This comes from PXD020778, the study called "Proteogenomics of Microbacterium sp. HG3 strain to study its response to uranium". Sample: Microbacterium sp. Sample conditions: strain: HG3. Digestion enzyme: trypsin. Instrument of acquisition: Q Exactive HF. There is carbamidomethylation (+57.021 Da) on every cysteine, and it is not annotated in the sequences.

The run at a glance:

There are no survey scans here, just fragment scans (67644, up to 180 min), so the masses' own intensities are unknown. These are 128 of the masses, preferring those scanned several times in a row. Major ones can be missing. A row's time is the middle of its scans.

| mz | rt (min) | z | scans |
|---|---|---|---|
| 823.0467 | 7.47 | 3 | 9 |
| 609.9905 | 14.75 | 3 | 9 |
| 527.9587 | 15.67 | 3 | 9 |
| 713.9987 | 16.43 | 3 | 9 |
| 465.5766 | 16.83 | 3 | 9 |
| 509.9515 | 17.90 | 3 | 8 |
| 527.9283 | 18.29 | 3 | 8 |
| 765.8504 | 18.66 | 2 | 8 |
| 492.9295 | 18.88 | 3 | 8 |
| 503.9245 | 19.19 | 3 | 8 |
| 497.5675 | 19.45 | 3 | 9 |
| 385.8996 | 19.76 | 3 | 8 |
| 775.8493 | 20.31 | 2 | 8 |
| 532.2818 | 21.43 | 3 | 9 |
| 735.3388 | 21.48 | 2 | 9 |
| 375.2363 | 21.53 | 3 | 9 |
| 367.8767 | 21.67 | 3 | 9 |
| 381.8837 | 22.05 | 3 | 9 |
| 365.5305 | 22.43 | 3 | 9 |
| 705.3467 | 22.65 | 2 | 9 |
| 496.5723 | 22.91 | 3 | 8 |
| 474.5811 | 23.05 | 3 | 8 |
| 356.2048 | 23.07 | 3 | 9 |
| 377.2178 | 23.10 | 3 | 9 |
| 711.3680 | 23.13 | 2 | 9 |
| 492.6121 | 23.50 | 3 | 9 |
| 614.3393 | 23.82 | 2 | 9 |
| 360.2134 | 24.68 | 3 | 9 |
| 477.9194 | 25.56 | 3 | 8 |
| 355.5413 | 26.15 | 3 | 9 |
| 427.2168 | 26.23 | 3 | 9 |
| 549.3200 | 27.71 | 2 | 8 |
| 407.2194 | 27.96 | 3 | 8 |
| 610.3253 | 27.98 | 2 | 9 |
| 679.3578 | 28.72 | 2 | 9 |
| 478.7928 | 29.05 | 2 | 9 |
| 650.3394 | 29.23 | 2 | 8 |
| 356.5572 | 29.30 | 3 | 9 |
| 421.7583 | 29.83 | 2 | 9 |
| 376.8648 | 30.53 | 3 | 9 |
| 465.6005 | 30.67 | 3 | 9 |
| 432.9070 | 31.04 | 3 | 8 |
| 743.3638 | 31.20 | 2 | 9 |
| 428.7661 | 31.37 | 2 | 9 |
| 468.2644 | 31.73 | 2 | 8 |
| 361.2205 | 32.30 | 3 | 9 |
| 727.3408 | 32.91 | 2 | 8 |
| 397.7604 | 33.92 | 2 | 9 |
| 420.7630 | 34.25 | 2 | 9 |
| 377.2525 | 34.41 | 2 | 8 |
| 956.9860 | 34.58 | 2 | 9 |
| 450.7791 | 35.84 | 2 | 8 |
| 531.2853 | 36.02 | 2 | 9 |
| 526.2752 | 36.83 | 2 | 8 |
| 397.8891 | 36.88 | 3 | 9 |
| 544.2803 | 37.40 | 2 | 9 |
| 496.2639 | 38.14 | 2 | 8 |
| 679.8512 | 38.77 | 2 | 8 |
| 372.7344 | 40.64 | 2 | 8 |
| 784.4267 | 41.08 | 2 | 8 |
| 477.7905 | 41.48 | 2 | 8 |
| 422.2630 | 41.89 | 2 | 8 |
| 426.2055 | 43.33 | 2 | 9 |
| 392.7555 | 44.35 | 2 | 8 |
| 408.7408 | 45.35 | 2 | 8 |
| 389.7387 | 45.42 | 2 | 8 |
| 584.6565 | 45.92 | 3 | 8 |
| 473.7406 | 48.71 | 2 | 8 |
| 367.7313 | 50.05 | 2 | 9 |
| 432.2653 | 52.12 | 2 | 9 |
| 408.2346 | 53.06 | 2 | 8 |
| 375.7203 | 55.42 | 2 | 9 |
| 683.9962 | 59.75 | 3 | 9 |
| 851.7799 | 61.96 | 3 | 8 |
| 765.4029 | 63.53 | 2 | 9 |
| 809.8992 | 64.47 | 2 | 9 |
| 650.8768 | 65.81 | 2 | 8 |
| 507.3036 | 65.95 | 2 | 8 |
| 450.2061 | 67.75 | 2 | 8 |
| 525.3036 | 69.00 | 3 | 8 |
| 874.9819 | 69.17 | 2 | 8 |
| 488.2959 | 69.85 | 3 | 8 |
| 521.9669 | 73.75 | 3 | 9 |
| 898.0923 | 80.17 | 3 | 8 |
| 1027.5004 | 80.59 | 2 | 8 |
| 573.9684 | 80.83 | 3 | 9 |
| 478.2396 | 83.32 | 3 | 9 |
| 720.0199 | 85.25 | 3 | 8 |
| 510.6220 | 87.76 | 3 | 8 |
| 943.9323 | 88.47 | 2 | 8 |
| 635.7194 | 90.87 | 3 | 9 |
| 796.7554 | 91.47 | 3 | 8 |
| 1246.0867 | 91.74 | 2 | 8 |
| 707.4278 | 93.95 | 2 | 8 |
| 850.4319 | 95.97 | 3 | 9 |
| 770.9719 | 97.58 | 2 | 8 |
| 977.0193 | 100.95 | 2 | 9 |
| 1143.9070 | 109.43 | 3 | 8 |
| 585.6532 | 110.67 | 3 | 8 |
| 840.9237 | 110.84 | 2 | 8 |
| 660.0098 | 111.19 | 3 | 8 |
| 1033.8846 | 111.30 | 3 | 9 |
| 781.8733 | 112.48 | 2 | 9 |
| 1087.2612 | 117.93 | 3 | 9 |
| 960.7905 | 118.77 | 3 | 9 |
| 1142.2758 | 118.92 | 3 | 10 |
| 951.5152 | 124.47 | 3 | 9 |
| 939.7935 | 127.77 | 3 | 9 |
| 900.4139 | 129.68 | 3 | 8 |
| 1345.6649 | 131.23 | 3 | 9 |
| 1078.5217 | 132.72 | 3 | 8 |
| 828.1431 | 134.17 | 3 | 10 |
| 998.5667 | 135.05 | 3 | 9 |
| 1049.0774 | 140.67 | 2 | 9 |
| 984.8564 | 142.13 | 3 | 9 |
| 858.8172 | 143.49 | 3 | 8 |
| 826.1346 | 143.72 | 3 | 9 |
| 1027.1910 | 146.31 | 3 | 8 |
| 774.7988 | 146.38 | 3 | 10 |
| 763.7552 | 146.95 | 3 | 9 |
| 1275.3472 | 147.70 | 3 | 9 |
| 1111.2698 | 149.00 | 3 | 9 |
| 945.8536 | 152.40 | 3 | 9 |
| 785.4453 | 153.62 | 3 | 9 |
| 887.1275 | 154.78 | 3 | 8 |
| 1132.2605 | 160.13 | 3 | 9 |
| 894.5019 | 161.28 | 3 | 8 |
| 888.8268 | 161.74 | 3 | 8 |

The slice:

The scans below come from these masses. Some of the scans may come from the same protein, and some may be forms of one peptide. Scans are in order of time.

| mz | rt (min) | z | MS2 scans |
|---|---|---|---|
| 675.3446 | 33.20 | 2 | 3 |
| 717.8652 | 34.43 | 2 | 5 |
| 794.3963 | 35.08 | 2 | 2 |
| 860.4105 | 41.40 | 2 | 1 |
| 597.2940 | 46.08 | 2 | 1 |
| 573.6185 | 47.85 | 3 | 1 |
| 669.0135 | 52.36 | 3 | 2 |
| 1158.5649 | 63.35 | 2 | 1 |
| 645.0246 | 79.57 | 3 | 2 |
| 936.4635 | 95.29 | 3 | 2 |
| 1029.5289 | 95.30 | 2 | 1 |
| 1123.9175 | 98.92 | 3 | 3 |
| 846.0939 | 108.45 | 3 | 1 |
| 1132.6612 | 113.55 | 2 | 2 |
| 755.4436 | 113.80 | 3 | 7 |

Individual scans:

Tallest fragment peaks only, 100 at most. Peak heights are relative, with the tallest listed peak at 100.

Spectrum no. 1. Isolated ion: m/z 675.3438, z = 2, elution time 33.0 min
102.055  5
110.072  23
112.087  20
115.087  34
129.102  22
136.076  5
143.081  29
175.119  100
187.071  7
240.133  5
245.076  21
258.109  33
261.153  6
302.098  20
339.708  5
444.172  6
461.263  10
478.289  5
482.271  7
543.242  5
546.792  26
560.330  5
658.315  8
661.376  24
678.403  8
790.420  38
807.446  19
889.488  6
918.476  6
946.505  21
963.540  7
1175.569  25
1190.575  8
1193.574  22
Proposed peptide: AADEGVETVFRR
Confidence in the match: high
Source protein: Kojibiose phosphorylase (MLI01_04840, A0A4Y4B456, Microbacterium maritypicum)
Peak labels: 175.119 -> y(1); 478.289 -> y(3); 678.403 -> y(5); 807.446 -> y(6); 963.540 -> y(8); 482.271 -> y(8) 2+; 546.792 -> y(9) 2+; 143.081 -> b(2); 258.109 -> b(3); 444.172 -> b(5); 543.242 -> b(6); 1175.569 -> b(11); 461.263 -> y(3)-NH3; 560.330 -> y(4)-NH3; 661.376 -> y(5)-NH3; 790.420 -> y(6)-NH3; 889.488 -> y(7)-NH3; 946.505 -> y(8)-NH3; 1190.575 -> y(10)-NH3; 115.087 -> a(2); 187.071 -> AD internal; 245.076 -> DE internal; 302.098 -> DEG internal; 102.055 -> imm. E; 112.087 -> imm. R-NH3

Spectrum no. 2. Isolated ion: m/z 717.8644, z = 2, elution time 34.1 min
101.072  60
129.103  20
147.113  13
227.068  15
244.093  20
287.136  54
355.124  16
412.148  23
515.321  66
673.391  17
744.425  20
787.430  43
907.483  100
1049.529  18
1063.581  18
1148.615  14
Proposed peptide: QDGAGVYAGTPIGTK
Confidence in the match: high
Source protein: Kojibiose phosphorylase (MLI01_04840, A0A4Y4B456, Microbacterium maritypicum)
Peak labels: 147.113 -> y(1); 515.321 -> y(5); 673.391 -> y(7); 744.425 -> y(8); 907.483 -> y(9); 1063.581 -> y(11); 244.093 -> b(2); 129.103 -> y(1)-H2O; 227.068 -> b(2)-NH3; 355.124 -> b(4)-NH3; 412.148 -> b(5)-NH3; 101.072 -> a(1)

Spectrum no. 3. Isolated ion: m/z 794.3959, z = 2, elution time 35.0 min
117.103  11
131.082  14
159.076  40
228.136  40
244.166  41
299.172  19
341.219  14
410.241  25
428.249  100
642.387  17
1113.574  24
Proposed peptide: SATGSADEQVTIPSPK
Confidence in the match: fairly high
Peak labels: 244.166 -> y(2); 428.249 -> y(4); 642.387 -> y(6); 1113.574 -> y(10); 159.076 -> b(2); 410.241 -> y(4)-H2O; 131.082 -> a(2); 228.136 -> QV internal

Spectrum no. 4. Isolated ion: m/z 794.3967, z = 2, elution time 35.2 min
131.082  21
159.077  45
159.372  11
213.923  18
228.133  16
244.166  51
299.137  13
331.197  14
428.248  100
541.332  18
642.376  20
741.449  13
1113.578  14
Same precursor as scan 3 and at about the same time. Shared peaks include that scan's b(2), y(2), y(4), y(6) and y(10).
Proposed peptide: SATGSADEQVTIPSPK
Confidence in the match: high
Peak labels: 244.166 -> y(2); 331.197 -> y(3); 428.248 -> y(4); 541.332 -> y(5); 642.376 -> y(6); 741.449 -> y(7); 1113.578 -> y(10); 159.077 -> b(2); 299.137 -> b(4)-H2O; 131.082 -> a(2); 228.133 -> QV internal

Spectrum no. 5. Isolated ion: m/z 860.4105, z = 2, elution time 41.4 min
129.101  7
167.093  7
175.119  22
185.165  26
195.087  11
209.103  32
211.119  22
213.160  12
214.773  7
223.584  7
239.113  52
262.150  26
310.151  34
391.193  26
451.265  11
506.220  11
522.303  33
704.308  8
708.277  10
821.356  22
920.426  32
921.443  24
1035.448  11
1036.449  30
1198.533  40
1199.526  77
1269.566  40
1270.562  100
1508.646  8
Proposed peptide: LVTHAYDVLSDDESR
Confidence in the match: high
Peak labels: 175.119 -> y(1); 262.150 -> y(2); 391.193 -> y(3); 506.220 -> y(4); 708.277 -> y(6); 821.356 -> y(7); 920.426 -> y(8); 1035.448 -> y(9); 1198.533 -> y(10); 1269.566 -> y(11); 213.160 -> b(2); 451.265 -> b(4); 522.303 -> b(5); 185.165 -> a(2); 209.103 -> HA internal; 211.119 -> TH-CO internal; 239.113 -> TH internal; 310.151 -> THA internal

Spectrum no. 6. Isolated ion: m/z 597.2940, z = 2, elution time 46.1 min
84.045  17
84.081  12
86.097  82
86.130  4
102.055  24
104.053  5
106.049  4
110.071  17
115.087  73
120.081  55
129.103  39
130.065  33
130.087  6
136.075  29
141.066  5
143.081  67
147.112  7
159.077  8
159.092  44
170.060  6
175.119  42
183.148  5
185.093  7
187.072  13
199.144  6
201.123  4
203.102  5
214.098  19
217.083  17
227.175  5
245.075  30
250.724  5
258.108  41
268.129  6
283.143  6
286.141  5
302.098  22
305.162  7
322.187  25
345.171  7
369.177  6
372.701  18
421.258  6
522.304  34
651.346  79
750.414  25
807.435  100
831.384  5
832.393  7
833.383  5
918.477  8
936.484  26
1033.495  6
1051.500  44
Compared with scan 1, the neutral mass is about 156.10 Da lighter. Recurring here: scan 1's b(2), b(3) and y(1). Moved by the same mass: that scan's y(3) to 322.187 (y(2) here), y(5) to 522.304 (y(4) here), y(6) to 651.346 (y(5) here), y(8) to 807.435 (y(7) here).
Proposed peptide: AADEGVETVFR
Confidence in the match: high
Source protein: Kojibiose phosphorylase (MLI01_04840, A0A4Y4B456, Microbacterium maritypicum)
Peak labels: 175.119 -> y(1); 322.187 -> y(2); 421.258 -> y(3); 522.304 -> y(4); 651.346 -> y(5); 750.414 -> y(6); 807.435 -> y(7); 936.484 -> y(8); 1051.500 -> y(9); 143.081 -> b(2); 258.108 -> b(3); 305.162 -> y(2)-NH3; 1033.495 -> y(9)-H2O; 115.087 -> a(2); 159.077 -> AD-CO internal; 187.072 -> AD internal; 201.123 -> TV internal; 217.083 -> DE-CO internal; 245.075 -> DE internal; 268.129 -> EGV-H2O internal; 286.141 -> EGV internal; 302.098 -> DEG internal; 84.045 -> imm. E-H2O; 102.055 -> imm. E; 120.081 -> imm. F

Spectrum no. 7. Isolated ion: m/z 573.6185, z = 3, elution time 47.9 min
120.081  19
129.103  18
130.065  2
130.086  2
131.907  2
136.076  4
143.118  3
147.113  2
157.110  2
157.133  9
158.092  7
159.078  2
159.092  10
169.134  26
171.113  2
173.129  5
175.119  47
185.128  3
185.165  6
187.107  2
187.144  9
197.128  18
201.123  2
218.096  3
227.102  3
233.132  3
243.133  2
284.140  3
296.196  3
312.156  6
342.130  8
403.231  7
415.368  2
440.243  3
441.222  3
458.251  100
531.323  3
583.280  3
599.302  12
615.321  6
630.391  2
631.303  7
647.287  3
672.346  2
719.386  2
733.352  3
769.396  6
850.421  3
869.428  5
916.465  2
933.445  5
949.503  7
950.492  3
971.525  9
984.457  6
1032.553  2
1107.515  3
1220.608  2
Proposed peptide: M[+15.9949]IDRDRFPVDPWR
Confidence in the match: high
Source protein: Kojibiose phosphorylase (MLI01_04840, A0A4Y4B456, Microbacterium maritypicum)
Peak labels: 175.119 -> y(1); 458.251 -> y(3); 672.346 -> y(5); 769.396 -> y(6); 916.465 -> y(7); 647.287 -> b(5); 631.303 -> b(10) 2+; 157.110 -> y(1)-H2O; 158.092 -> y(1)-NH3; 440.243 -> y(3)-H2O; 441.222 -> y(3)-NH3; 197.128 -> b(2)-CH4SO; 312.156 -> b(3)-CH4SO; 583.280 -> b(5)-CH4SO; 233.132 -> a(2); 284.140 -> PW internal; 120.081 -> imm. F; 159.092 -> imm. W

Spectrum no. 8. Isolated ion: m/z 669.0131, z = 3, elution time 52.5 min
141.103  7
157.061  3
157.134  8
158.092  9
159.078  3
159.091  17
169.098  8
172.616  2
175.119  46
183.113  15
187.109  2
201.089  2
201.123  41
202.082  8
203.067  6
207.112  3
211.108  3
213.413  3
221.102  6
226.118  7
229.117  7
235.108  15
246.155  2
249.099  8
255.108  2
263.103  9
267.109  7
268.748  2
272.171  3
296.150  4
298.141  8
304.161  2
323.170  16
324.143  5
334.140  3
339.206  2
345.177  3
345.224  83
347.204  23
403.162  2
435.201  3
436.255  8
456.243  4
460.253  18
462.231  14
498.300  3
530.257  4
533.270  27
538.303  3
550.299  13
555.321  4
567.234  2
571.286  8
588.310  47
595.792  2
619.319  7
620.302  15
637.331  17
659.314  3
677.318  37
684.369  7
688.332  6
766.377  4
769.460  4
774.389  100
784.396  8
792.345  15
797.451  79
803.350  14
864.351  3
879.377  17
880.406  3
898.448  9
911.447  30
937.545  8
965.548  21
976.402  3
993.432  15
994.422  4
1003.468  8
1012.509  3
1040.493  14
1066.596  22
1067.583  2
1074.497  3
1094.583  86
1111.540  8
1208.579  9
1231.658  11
Proposed peptide: IADRVLEPAEHWQDGLR
Confidence in the match: high
Source protein: Kojibiose phosphorylase (MLI01_04840, A0A4Y4B456, Microbacterium maritypicum)
Peak labels: 175.119 -> y(1); 345.224 -> y(3); 460.253 -> y(4); 588.310 -> y(5); 774.389 -> y(6); 911.447 -> y(7); 1040.493 -> y(8); 1208.579 -> y(10); 555.321 -> b(5); 797.451 -> b(7); 965.548 -> b(9); 1094.583 -> b(10); 158.092 -> y(1)-NH3; 571.286 -> y(5)-NH3; 595.792 -> y(10)-H2O 2+; 538.303 -> b(5)-NH3; 157.134 -> a(2); 769.460 -> a(7); 937.545 -> a(9); 1066.596 -> a(10); 141.103 -> PA-CO internal; 169.098 -> PA internal; 249.099 -> EH-H2O internal; 267.109 -> EH internal; 296.150 -> HW-CO internal; 298.141 -> EPA internal; 324.143 -> HW internal; 435.201 -> PAEH internal; 498.300 -> RVLE internal; 567.234 -> HWQD internal; 159.091 -> imm. W
Probable second peptide in the scan: EVPPQLNSFNSDGSADTAR, charge 3, m/z 668.98; its peaks: 229.117 -> b(2); 246.155 -> y(2); 347.204 -> y(3); 462.231 -> y(4); 533.270 -> y(5); 620.302 -> y(6); 677.318 -> y(7); 792.345 -> y(8); 879.377 -> y(9); 1012.509 -> b(9)

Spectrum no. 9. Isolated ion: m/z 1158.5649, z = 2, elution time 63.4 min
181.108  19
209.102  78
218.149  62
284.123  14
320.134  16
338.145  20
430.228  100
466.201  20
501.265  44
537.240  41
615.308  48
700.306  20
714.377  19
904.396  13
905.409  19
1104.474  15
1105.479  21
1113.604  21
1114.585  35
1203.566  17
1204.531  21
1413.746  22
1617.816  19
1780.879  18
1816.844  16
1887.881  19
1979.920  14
Proposed peptide: HAEQAYGFAEVGQTIVNAPDAK
Confidence in the match: high
Source protein: Kojibiose phosphorylase (MLI01_04840, A0A4Y4B456, Microbacterium maritypicum)
Peak labels: 218.149 -> y(2); 430.228 -> y(4); 501.265 -> y(5); 615.308 -> y(6); 714.377 -> y(7); 209.102 -> b(2); 338.145 -> b(3); 466.201 -> b(4); 537.240 -> b(5); 700.306 -> b(6); 904.396 -> b(8); 1104.474 -> b(10); 320.134 -> b(3)-H2O; 181.108 -> a(2); 284.123 -> APD internal

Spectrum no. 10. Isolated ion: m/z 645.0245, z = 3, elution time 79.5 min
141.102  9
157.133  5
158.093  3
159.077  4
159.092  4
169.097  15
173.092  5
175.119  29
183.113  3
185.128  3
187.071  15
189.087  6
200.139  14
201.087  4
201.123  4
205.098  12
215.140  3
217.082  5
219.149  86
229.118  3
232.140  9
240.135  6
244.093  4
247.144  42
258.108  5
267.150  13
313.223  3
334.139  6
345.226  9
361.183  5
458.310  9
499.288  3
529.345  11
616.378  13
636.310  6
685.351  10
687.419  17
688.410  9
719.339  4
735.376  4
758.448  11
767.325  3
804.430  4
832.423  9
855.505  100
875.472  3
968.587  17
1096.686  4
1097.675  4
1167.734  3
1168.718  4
Proposed peptide: VFFGEGEAKLPAASAILGR
Confidence in the match: high
Peak labels: 175.119 -> y(1); 232.140 -> y(2); 345.226 -> y(3); 458.310 -> y(4); 529.345 -> y(5); 616.378 -> y(6); 687.419 -> y(7); 758.448 -> y(8); 855.505 -> y(9); 968.587 -> y(10); 1096.686 -> y(11); 1167.734 -> y(12); 247.144 -> b(2); 158.093 -> y(1)-NH3; 219.149 -> a(2); 141.102 -> PA-CO internal; 157.133 -> AI-CO internal; 159.077 -> AS internal; 169.097 -> PA internal; 173.092 -> EA-CO internal; 185.128 -> AI internal; 187.071 -> GE internal; 200.139 -> AK internal; 201.087 -> EA internal; 205.098 -> FG internal; 240.135 -> PAA internal; 244.093 -> GEG internal; 258.108 -> GEA internal; 313.223 -> AKL internal; 334.139 -> FGE internal

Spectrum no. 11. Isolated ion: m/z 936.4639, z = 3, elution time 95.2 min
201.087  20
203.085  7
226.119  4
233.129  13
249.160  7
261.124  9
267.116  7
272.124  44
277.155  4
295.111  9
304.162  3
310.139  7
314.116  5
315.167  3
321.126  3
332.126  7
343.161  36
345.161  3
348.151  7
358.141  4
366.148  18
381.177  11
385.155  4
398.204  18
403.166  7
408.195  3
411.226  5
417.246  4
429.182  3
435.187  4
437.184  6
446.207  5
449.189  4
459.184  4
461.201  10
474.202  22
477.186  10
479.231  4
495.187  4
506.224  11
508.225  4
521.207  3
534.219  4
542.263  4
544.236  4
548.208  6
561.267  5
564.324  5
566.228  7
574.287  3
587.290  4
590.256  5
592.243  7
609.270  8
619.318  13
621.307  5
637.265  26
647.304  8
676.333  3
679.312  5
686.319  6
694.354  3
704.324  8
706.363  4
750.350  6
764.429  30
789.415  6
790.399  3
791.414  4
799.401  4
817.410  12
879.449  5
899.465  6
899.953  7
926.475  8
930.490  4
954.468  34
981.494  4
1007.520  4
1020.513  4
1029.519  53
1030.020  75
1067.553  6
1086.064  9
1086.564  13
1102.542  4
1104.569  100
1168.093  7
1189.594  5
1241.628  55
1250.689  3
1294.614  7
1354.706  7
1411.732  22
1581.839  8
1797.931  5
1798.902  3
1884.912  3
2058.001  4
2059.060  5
Proposed peptide: AAEAMYIPYSEGLGIHPQDSLFLER
Confidence in the match: high
Source protein: Kojibiose phosphorylase (MLI01_04840, A0A4Y4B456, Microbacterium maritypicum)
Peak labels: 304.162 -> y(2); 417.246 -> y(3); 764.429 -> y(6); 879.449 -> y(7); 1007.520 -> y(8); 1104.569 -> y(9); 1241.628 -> y(10); 1354.706 -> y(11); 1411.732 -> y(12); 706.363 -> y(12) 2+; 1581.839 -> y(14); 791.414 -> y(14) 2+; 1797.931 -> y(16); 899.465 -> y(16) 2+; 1029.519 -> y(18) 2+; 1086.064 -> y(19) 2+; 272.124 -> b(3); 343.161 -> b(4); 474.202 -> b(5); 637.265 -> b(6); 750.350 -> b(7); 1086.564 -> y(9)-H2O; 1020.513 -> y(18)-H2O 2+; 315.167 -> a(4); 446.207 -> a(5); 609.270 -> a(6); 201.087 -> AE internal; 203.085 -> AM internal; 226.119 -> PQ internal; 233.129 -> PY-CO internal; 249.160 -> YI-CO internal; 261.124 -> PY internal; 267.116 -> MY-CO internal; 277.155 -> YI internal; 295.111 -> MY internal; 314.116 -> EAM-H2O internal; 332.126 -> EAM internal; 366.148 -> AMY internal; 403.166 -> AEAM internal; 408.195 -> MYI internal; 479.231 -> AMYI internal; 495.187 -> EAMY internal; 534.219 -> PYSEG internal; 647.304 -> PYSEGL internal; 1030.020 -> y(18) 2+ isotope

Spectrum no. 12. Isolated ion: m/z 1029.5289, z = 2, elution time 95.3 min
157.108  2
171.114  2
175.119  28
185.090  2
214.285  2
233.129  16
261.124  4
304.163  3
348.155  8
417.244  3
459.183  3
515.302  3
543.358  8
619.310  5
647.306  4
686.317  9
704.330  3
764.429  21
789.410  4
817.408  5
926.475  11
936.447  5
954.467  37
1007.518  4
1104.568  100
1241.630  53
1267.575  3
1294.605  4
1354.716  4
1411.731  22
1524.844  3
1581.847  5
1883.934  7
Against scan 11, the neutral mass is about 749.33 Da lighter. Shared peaks include scan 11's y(3), y(6), y(8), y(9), y(10), y(11), y(12) and y(14).
Proposed peptide: PYSEGLGIHPQDSLFLER
Confidence in the match: fairly high
Source protein: Kojibiose phosphorylase (MLI01_04840, A0A4Y4B456, Microbacterium maritypicum)
Peak labels: 175.119 -> y(1); 304.163 -> y(2); 417.244 -> y(3); 764.429 -> y(6); 1007.518 -> y(8); 1104.568 -> y(9); 1241.630 -> y(10); 1354.716 -> y(11); 1411.731 -> y(12); 1524.844 -> y(13); 1581.847 -> y(14); 261.124 -> b(2); 348.155 -> b(3); 647.306 -> b(6); 704.330 -> b(7); 817.408 -> b(8); 954.467 -> b(9); 1294.605 -> b(12); 1883.934 -> b(17); 157.108 -> y(1)-H2O; 459.183 -> b(4)-H2O; 686.317 -> b(7)-H2O; 936.447 -> b(9)-H2O; 233.129 -> a(2); 619.310 -> a(6); 789.410 -> a(8); 926.475 -> a(9); 171.114 -> GL internal

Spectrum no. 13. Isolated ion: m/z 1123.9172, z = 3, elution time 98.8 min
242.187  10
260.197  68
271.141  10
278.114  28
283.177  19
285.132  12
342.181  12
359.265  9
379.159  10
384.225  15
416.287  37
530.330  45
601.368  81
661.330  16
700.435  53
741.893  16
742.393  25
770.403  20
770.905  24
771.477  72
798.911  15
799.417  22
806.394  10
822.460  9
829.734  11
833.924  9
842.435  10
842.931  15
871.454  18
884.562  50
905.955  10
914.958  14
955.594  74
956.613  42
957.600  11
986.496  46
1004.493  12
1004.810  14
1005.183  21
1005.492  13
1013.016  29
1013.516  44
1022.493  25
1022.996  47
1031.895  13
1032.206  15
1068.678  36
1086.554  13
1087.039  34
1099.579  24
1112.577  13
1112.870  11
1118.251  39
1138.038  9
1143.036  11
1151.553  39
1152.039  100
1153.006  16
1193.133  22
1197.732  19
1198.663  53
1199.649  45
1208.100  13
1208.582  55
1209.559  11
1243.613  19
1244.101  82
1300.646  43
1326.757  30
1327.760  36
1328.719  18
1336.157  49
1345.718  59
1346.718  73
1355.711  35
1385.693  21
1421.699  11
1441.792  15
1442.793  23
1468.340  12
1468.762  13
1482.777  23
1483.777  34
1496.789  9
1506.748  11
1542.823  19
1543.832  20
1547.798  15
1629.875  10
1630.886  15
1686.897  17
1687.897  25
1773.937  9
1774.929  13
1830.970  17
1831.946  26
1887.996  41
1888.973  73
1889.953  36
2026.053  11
Proposed peptide: YNTGPKPLDLVFHGGSGSTDEEIALAVANGVIK
Confidence in the match: high
Peak labels: 260.197 -> y(2); 359.265 -> y(3); 416.287 -> y(4); 530.330 -> y(5); 601.368 -> y(6); 700.435 -> y(7); 771.477 -> y(8); 884.562 -> y(9); 955.594 -> y(10); 1068.678 -> y(11); 1197.732 -> y(12); 1326.757 -> y(13); 1441.792 -> y(14); 1542.823 -> y(15); 1629.875 -> y(16); 1686.897 -> y(17); 1773.937 -> y(18); 1830.970 -> y(19); 1013.016 -> y(21) 2+; 1086.554 -> y(22) 2+; 278.114 -> b(2); 379.159 -> b(3); 661.330 -> b(6); 986.496 -> b(9); 1099.579 -> b(10); 1198.663 -> b(11); 1345.718 -> b(12); 1482.777 -> b(13); 741.893 -> b(13) 2+; 770.403 -> b(14) 2+; 798.911 -> b(15) 2+; 842.435 -> b(16) 2+; 1022.493 -> b(20) 2+; 1151.553 -> b(22) 2+; 1243.613 -> b(24) 2+; 242.187 -> y(2)-H2O; 1004.493 -> y(21)-NH3 2+; 833.924 -> b(16)-NH3 2+; 905.955 -> b(18)-NH3 2+; 1143.036 -> b(22)-NH3 2+; 1118.251 -> prec-NH3 3+; 271.141 -> NGV internal; 283.177 -> GPK internal; 285.132 -> FH internal; 384.225 -> TGPK internal; 742.393 -> b(13) 2+ isotope; 770.905 -> b(14) 2+ isotope; 799.417 -> b(15) 2+ isotope; 842.931 -> b(16) 2+ isotope; 1013.516 -> y(21) 2+ isotope; 1022.996 -> b(20) 2+ isotope; 1327.760 -> y(13) isotope; 1346.718 -> b(12) isotope; 1442.793 -> y(14) isotope; 1483.777 -> b(13) isotope; 1543.832 -> y(15) isotope; 1630.886 -> y(16) isotope; 1687.897 -> y(17) isotope; 1774.929 -> y(18) isotope

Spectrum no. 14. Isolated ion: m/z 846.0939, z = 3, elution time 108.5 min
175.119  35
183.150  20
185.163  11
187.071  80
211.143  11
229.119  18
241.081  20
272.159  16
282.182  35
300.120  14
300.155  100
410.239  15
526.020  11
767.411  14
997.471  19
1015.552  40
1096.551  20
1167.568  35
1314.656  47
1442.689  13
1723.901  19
Proposed peptide: DALVEDGIPLAQFAVDDLAAEHAR
Confidence in the match: fairly high
Peak labels: 175.119 -> y(1); 767.411 -> y(7); 997.471 -> y(9); 1096.551 -> y(10); 1167.568 -> y(11); 1314.656 -> y(12); 1442.689 -> y(13); 1723.901 -> y(16); 187.071 -> b(2); 300.155 -> b(3); 272.159 -> a(3); 183.150 -> IP-CO internal; 211.143 -> IP internal; 229.119 -> VE internal; 282.182 -> PLA internal; 410.239 -> PLAQ internal

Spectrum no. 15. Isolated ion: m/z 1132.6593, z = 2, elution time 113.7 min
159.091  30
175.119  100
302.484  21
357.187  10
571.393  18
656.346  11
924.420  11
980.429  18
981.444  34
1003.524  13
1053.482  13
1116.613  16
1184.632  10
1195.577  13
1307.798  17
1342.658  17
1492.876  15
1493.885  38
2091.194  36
Proposed peptide: LGWVEAVSVSRPLVAEIVALR
Confidence in the match: fairly high
Peak labels: 175.119 -> y(1); 571.393 -> y(5); 357.187 -> b(3); 656.346 -> b(6); 1184.632 -> b(11); 1492.876 -> y(14)-NH3; 159.091 -> imm. W

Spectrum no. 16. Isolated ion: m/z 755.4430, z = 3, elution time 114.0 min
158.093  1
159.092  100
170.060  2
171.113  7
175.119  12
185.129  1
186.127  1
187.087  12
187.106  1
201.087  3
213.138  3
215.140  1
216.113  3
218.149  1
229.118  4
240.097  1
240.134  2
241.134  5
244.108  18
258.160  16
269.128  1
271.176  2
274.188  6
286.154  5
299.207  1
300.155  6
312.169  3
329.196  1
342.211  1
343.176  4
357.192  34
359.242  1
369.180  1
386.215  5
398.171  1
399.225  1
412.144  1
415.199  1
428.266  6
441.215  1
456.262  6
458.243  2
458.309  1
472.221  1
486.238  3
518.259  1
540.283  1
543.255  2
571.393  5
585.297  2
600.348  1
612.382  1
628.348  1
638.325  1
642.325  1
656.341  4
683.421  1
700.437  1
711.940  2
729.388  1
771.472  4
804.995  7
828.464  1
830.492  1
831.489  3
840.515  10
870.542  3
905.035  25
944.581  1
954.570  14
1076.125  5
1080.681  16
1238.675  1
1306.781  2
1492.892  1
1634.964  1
Same neutral mass as scan 15, in a different charge state and at about the same time. Recurring here: scan 15's b(3), b(6), y(1) and y(5).
Proposed peptide: LGWVEAVSVSRPLVAEIVALR
Confidence in the match: high
Peak labels: 175.119 -> y(1); 359.242 -> y(3); 458.309 -> y(4); 571.393 -> y(5); 700.437 -> y(6); 771.472 -> y(7); 870.542 -> y(8); 1080.681 -> y(10); 711.940 -> y(13) 2+; 804.995 -> y(15) 2+; 840.515 -> y(16) 2+; 905.035 -> y(17) 2+; 954.570 -> y(18) 2+; 1076.125 -> y(20) 2+; 171.113 -> b(2); 357.192 -> b(3); 456.262 -> b(4); 656.341 -> b(6); 158.093 -> y(1)-NH3; 271.176 -> y(2)-NH3; 342.211 -> y(3)-NH3; 1306.781 -> y(12)-NH3; 1492.892 -> y(14)-NH3; 638.325 -> b(6)-H2O; 329.196 -> a(3); 428.266 -> a(4); 628.348 -> a(6); 185.129 -> AL internal; 201.087 -> EA internal; 216.113 -> GW-CO internal; 229.118 -> VE internal; 244.108 -> GW internal; 258.160 -> WV-CO internal; 286.154 -> WV internal; 300.155 -> VEA internal; 343.176 -> GWV internal; 399.225 -> VEAV internal; 415.199 -> WVE internal; 472.221 -> GWVE internal; 486.238 -> WVEA internal; 159.092 -> imm. W

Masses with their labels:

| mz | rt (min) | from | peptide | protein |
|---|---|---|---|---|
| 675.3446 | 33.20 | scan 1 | AADEGVETVFRR | Kojibiose phosphorylase (A0A4Y4B456) |
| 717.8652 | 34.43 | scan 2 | QDGAGVYAGTPIGTK | Kojibiose phosphorylase (A0A4Y4B456) |
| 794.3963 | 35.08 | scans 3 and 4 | SATGSADEQVTIPSPK | - |
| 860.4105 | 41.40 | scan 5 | LVTHAYDVLSDDESR | - |
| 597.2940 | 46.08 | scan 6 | AADEGVETVFR | Kojibiose phosphorylase (A0A4Y4B456) |
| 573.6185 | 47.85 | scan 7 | M[+15.9949]IDRDRFPVDPWR | Kojibiose phosphorylase (A0A4Y4B456) |
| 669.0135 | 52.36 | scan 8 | IADRVLEPAEHWQDGLR | Kojibiose phosphorylase (A0A4Y4B456) |
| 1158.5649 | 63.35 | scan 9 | HAEQAYGFAEVGQTIVNAPDAK | Kojibiose phosphorylase (A0A4Y4B456) |
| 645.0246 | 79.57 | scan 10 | VFFGEGEAKLPAASAILGR | - |
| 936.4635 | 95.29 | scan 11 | AAEAMYIPYSEGLGIHPQDSLFLER | Kojibiose phosphorylase (A0A4Y4B456) |
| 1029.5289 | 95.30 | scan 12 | PYSEGLGIHPQDSLFLER | Kojibiose phosphorylase (A0A4Y4B456) |
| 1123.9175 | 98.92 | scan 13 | YNTGPKPLDLVFHGGSGSTDEEIALAVANGVIK | - |
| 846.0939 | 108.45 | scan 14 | DALVEDGIPLAQFAVDDLAAEHAR | - |
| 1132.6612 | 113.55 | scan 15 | LGWVEAVSVSRPLVAEIVALR | - |
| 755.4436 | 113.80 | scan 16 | LGWVEAVSVSRPLVAEIVALR | - |

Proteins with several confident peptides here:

- Scans 1, 2, 6, 7, 8, 9, 11 and 12: 8 peptides of Kojibiose phosphorylase (MLI01_04840, A0A4Y4B456, Microbacterium maritypicum). These scans cover residues 1-13, 66-87, 174-188, 200-216, 299-310 and 566-590 of its 834 residues.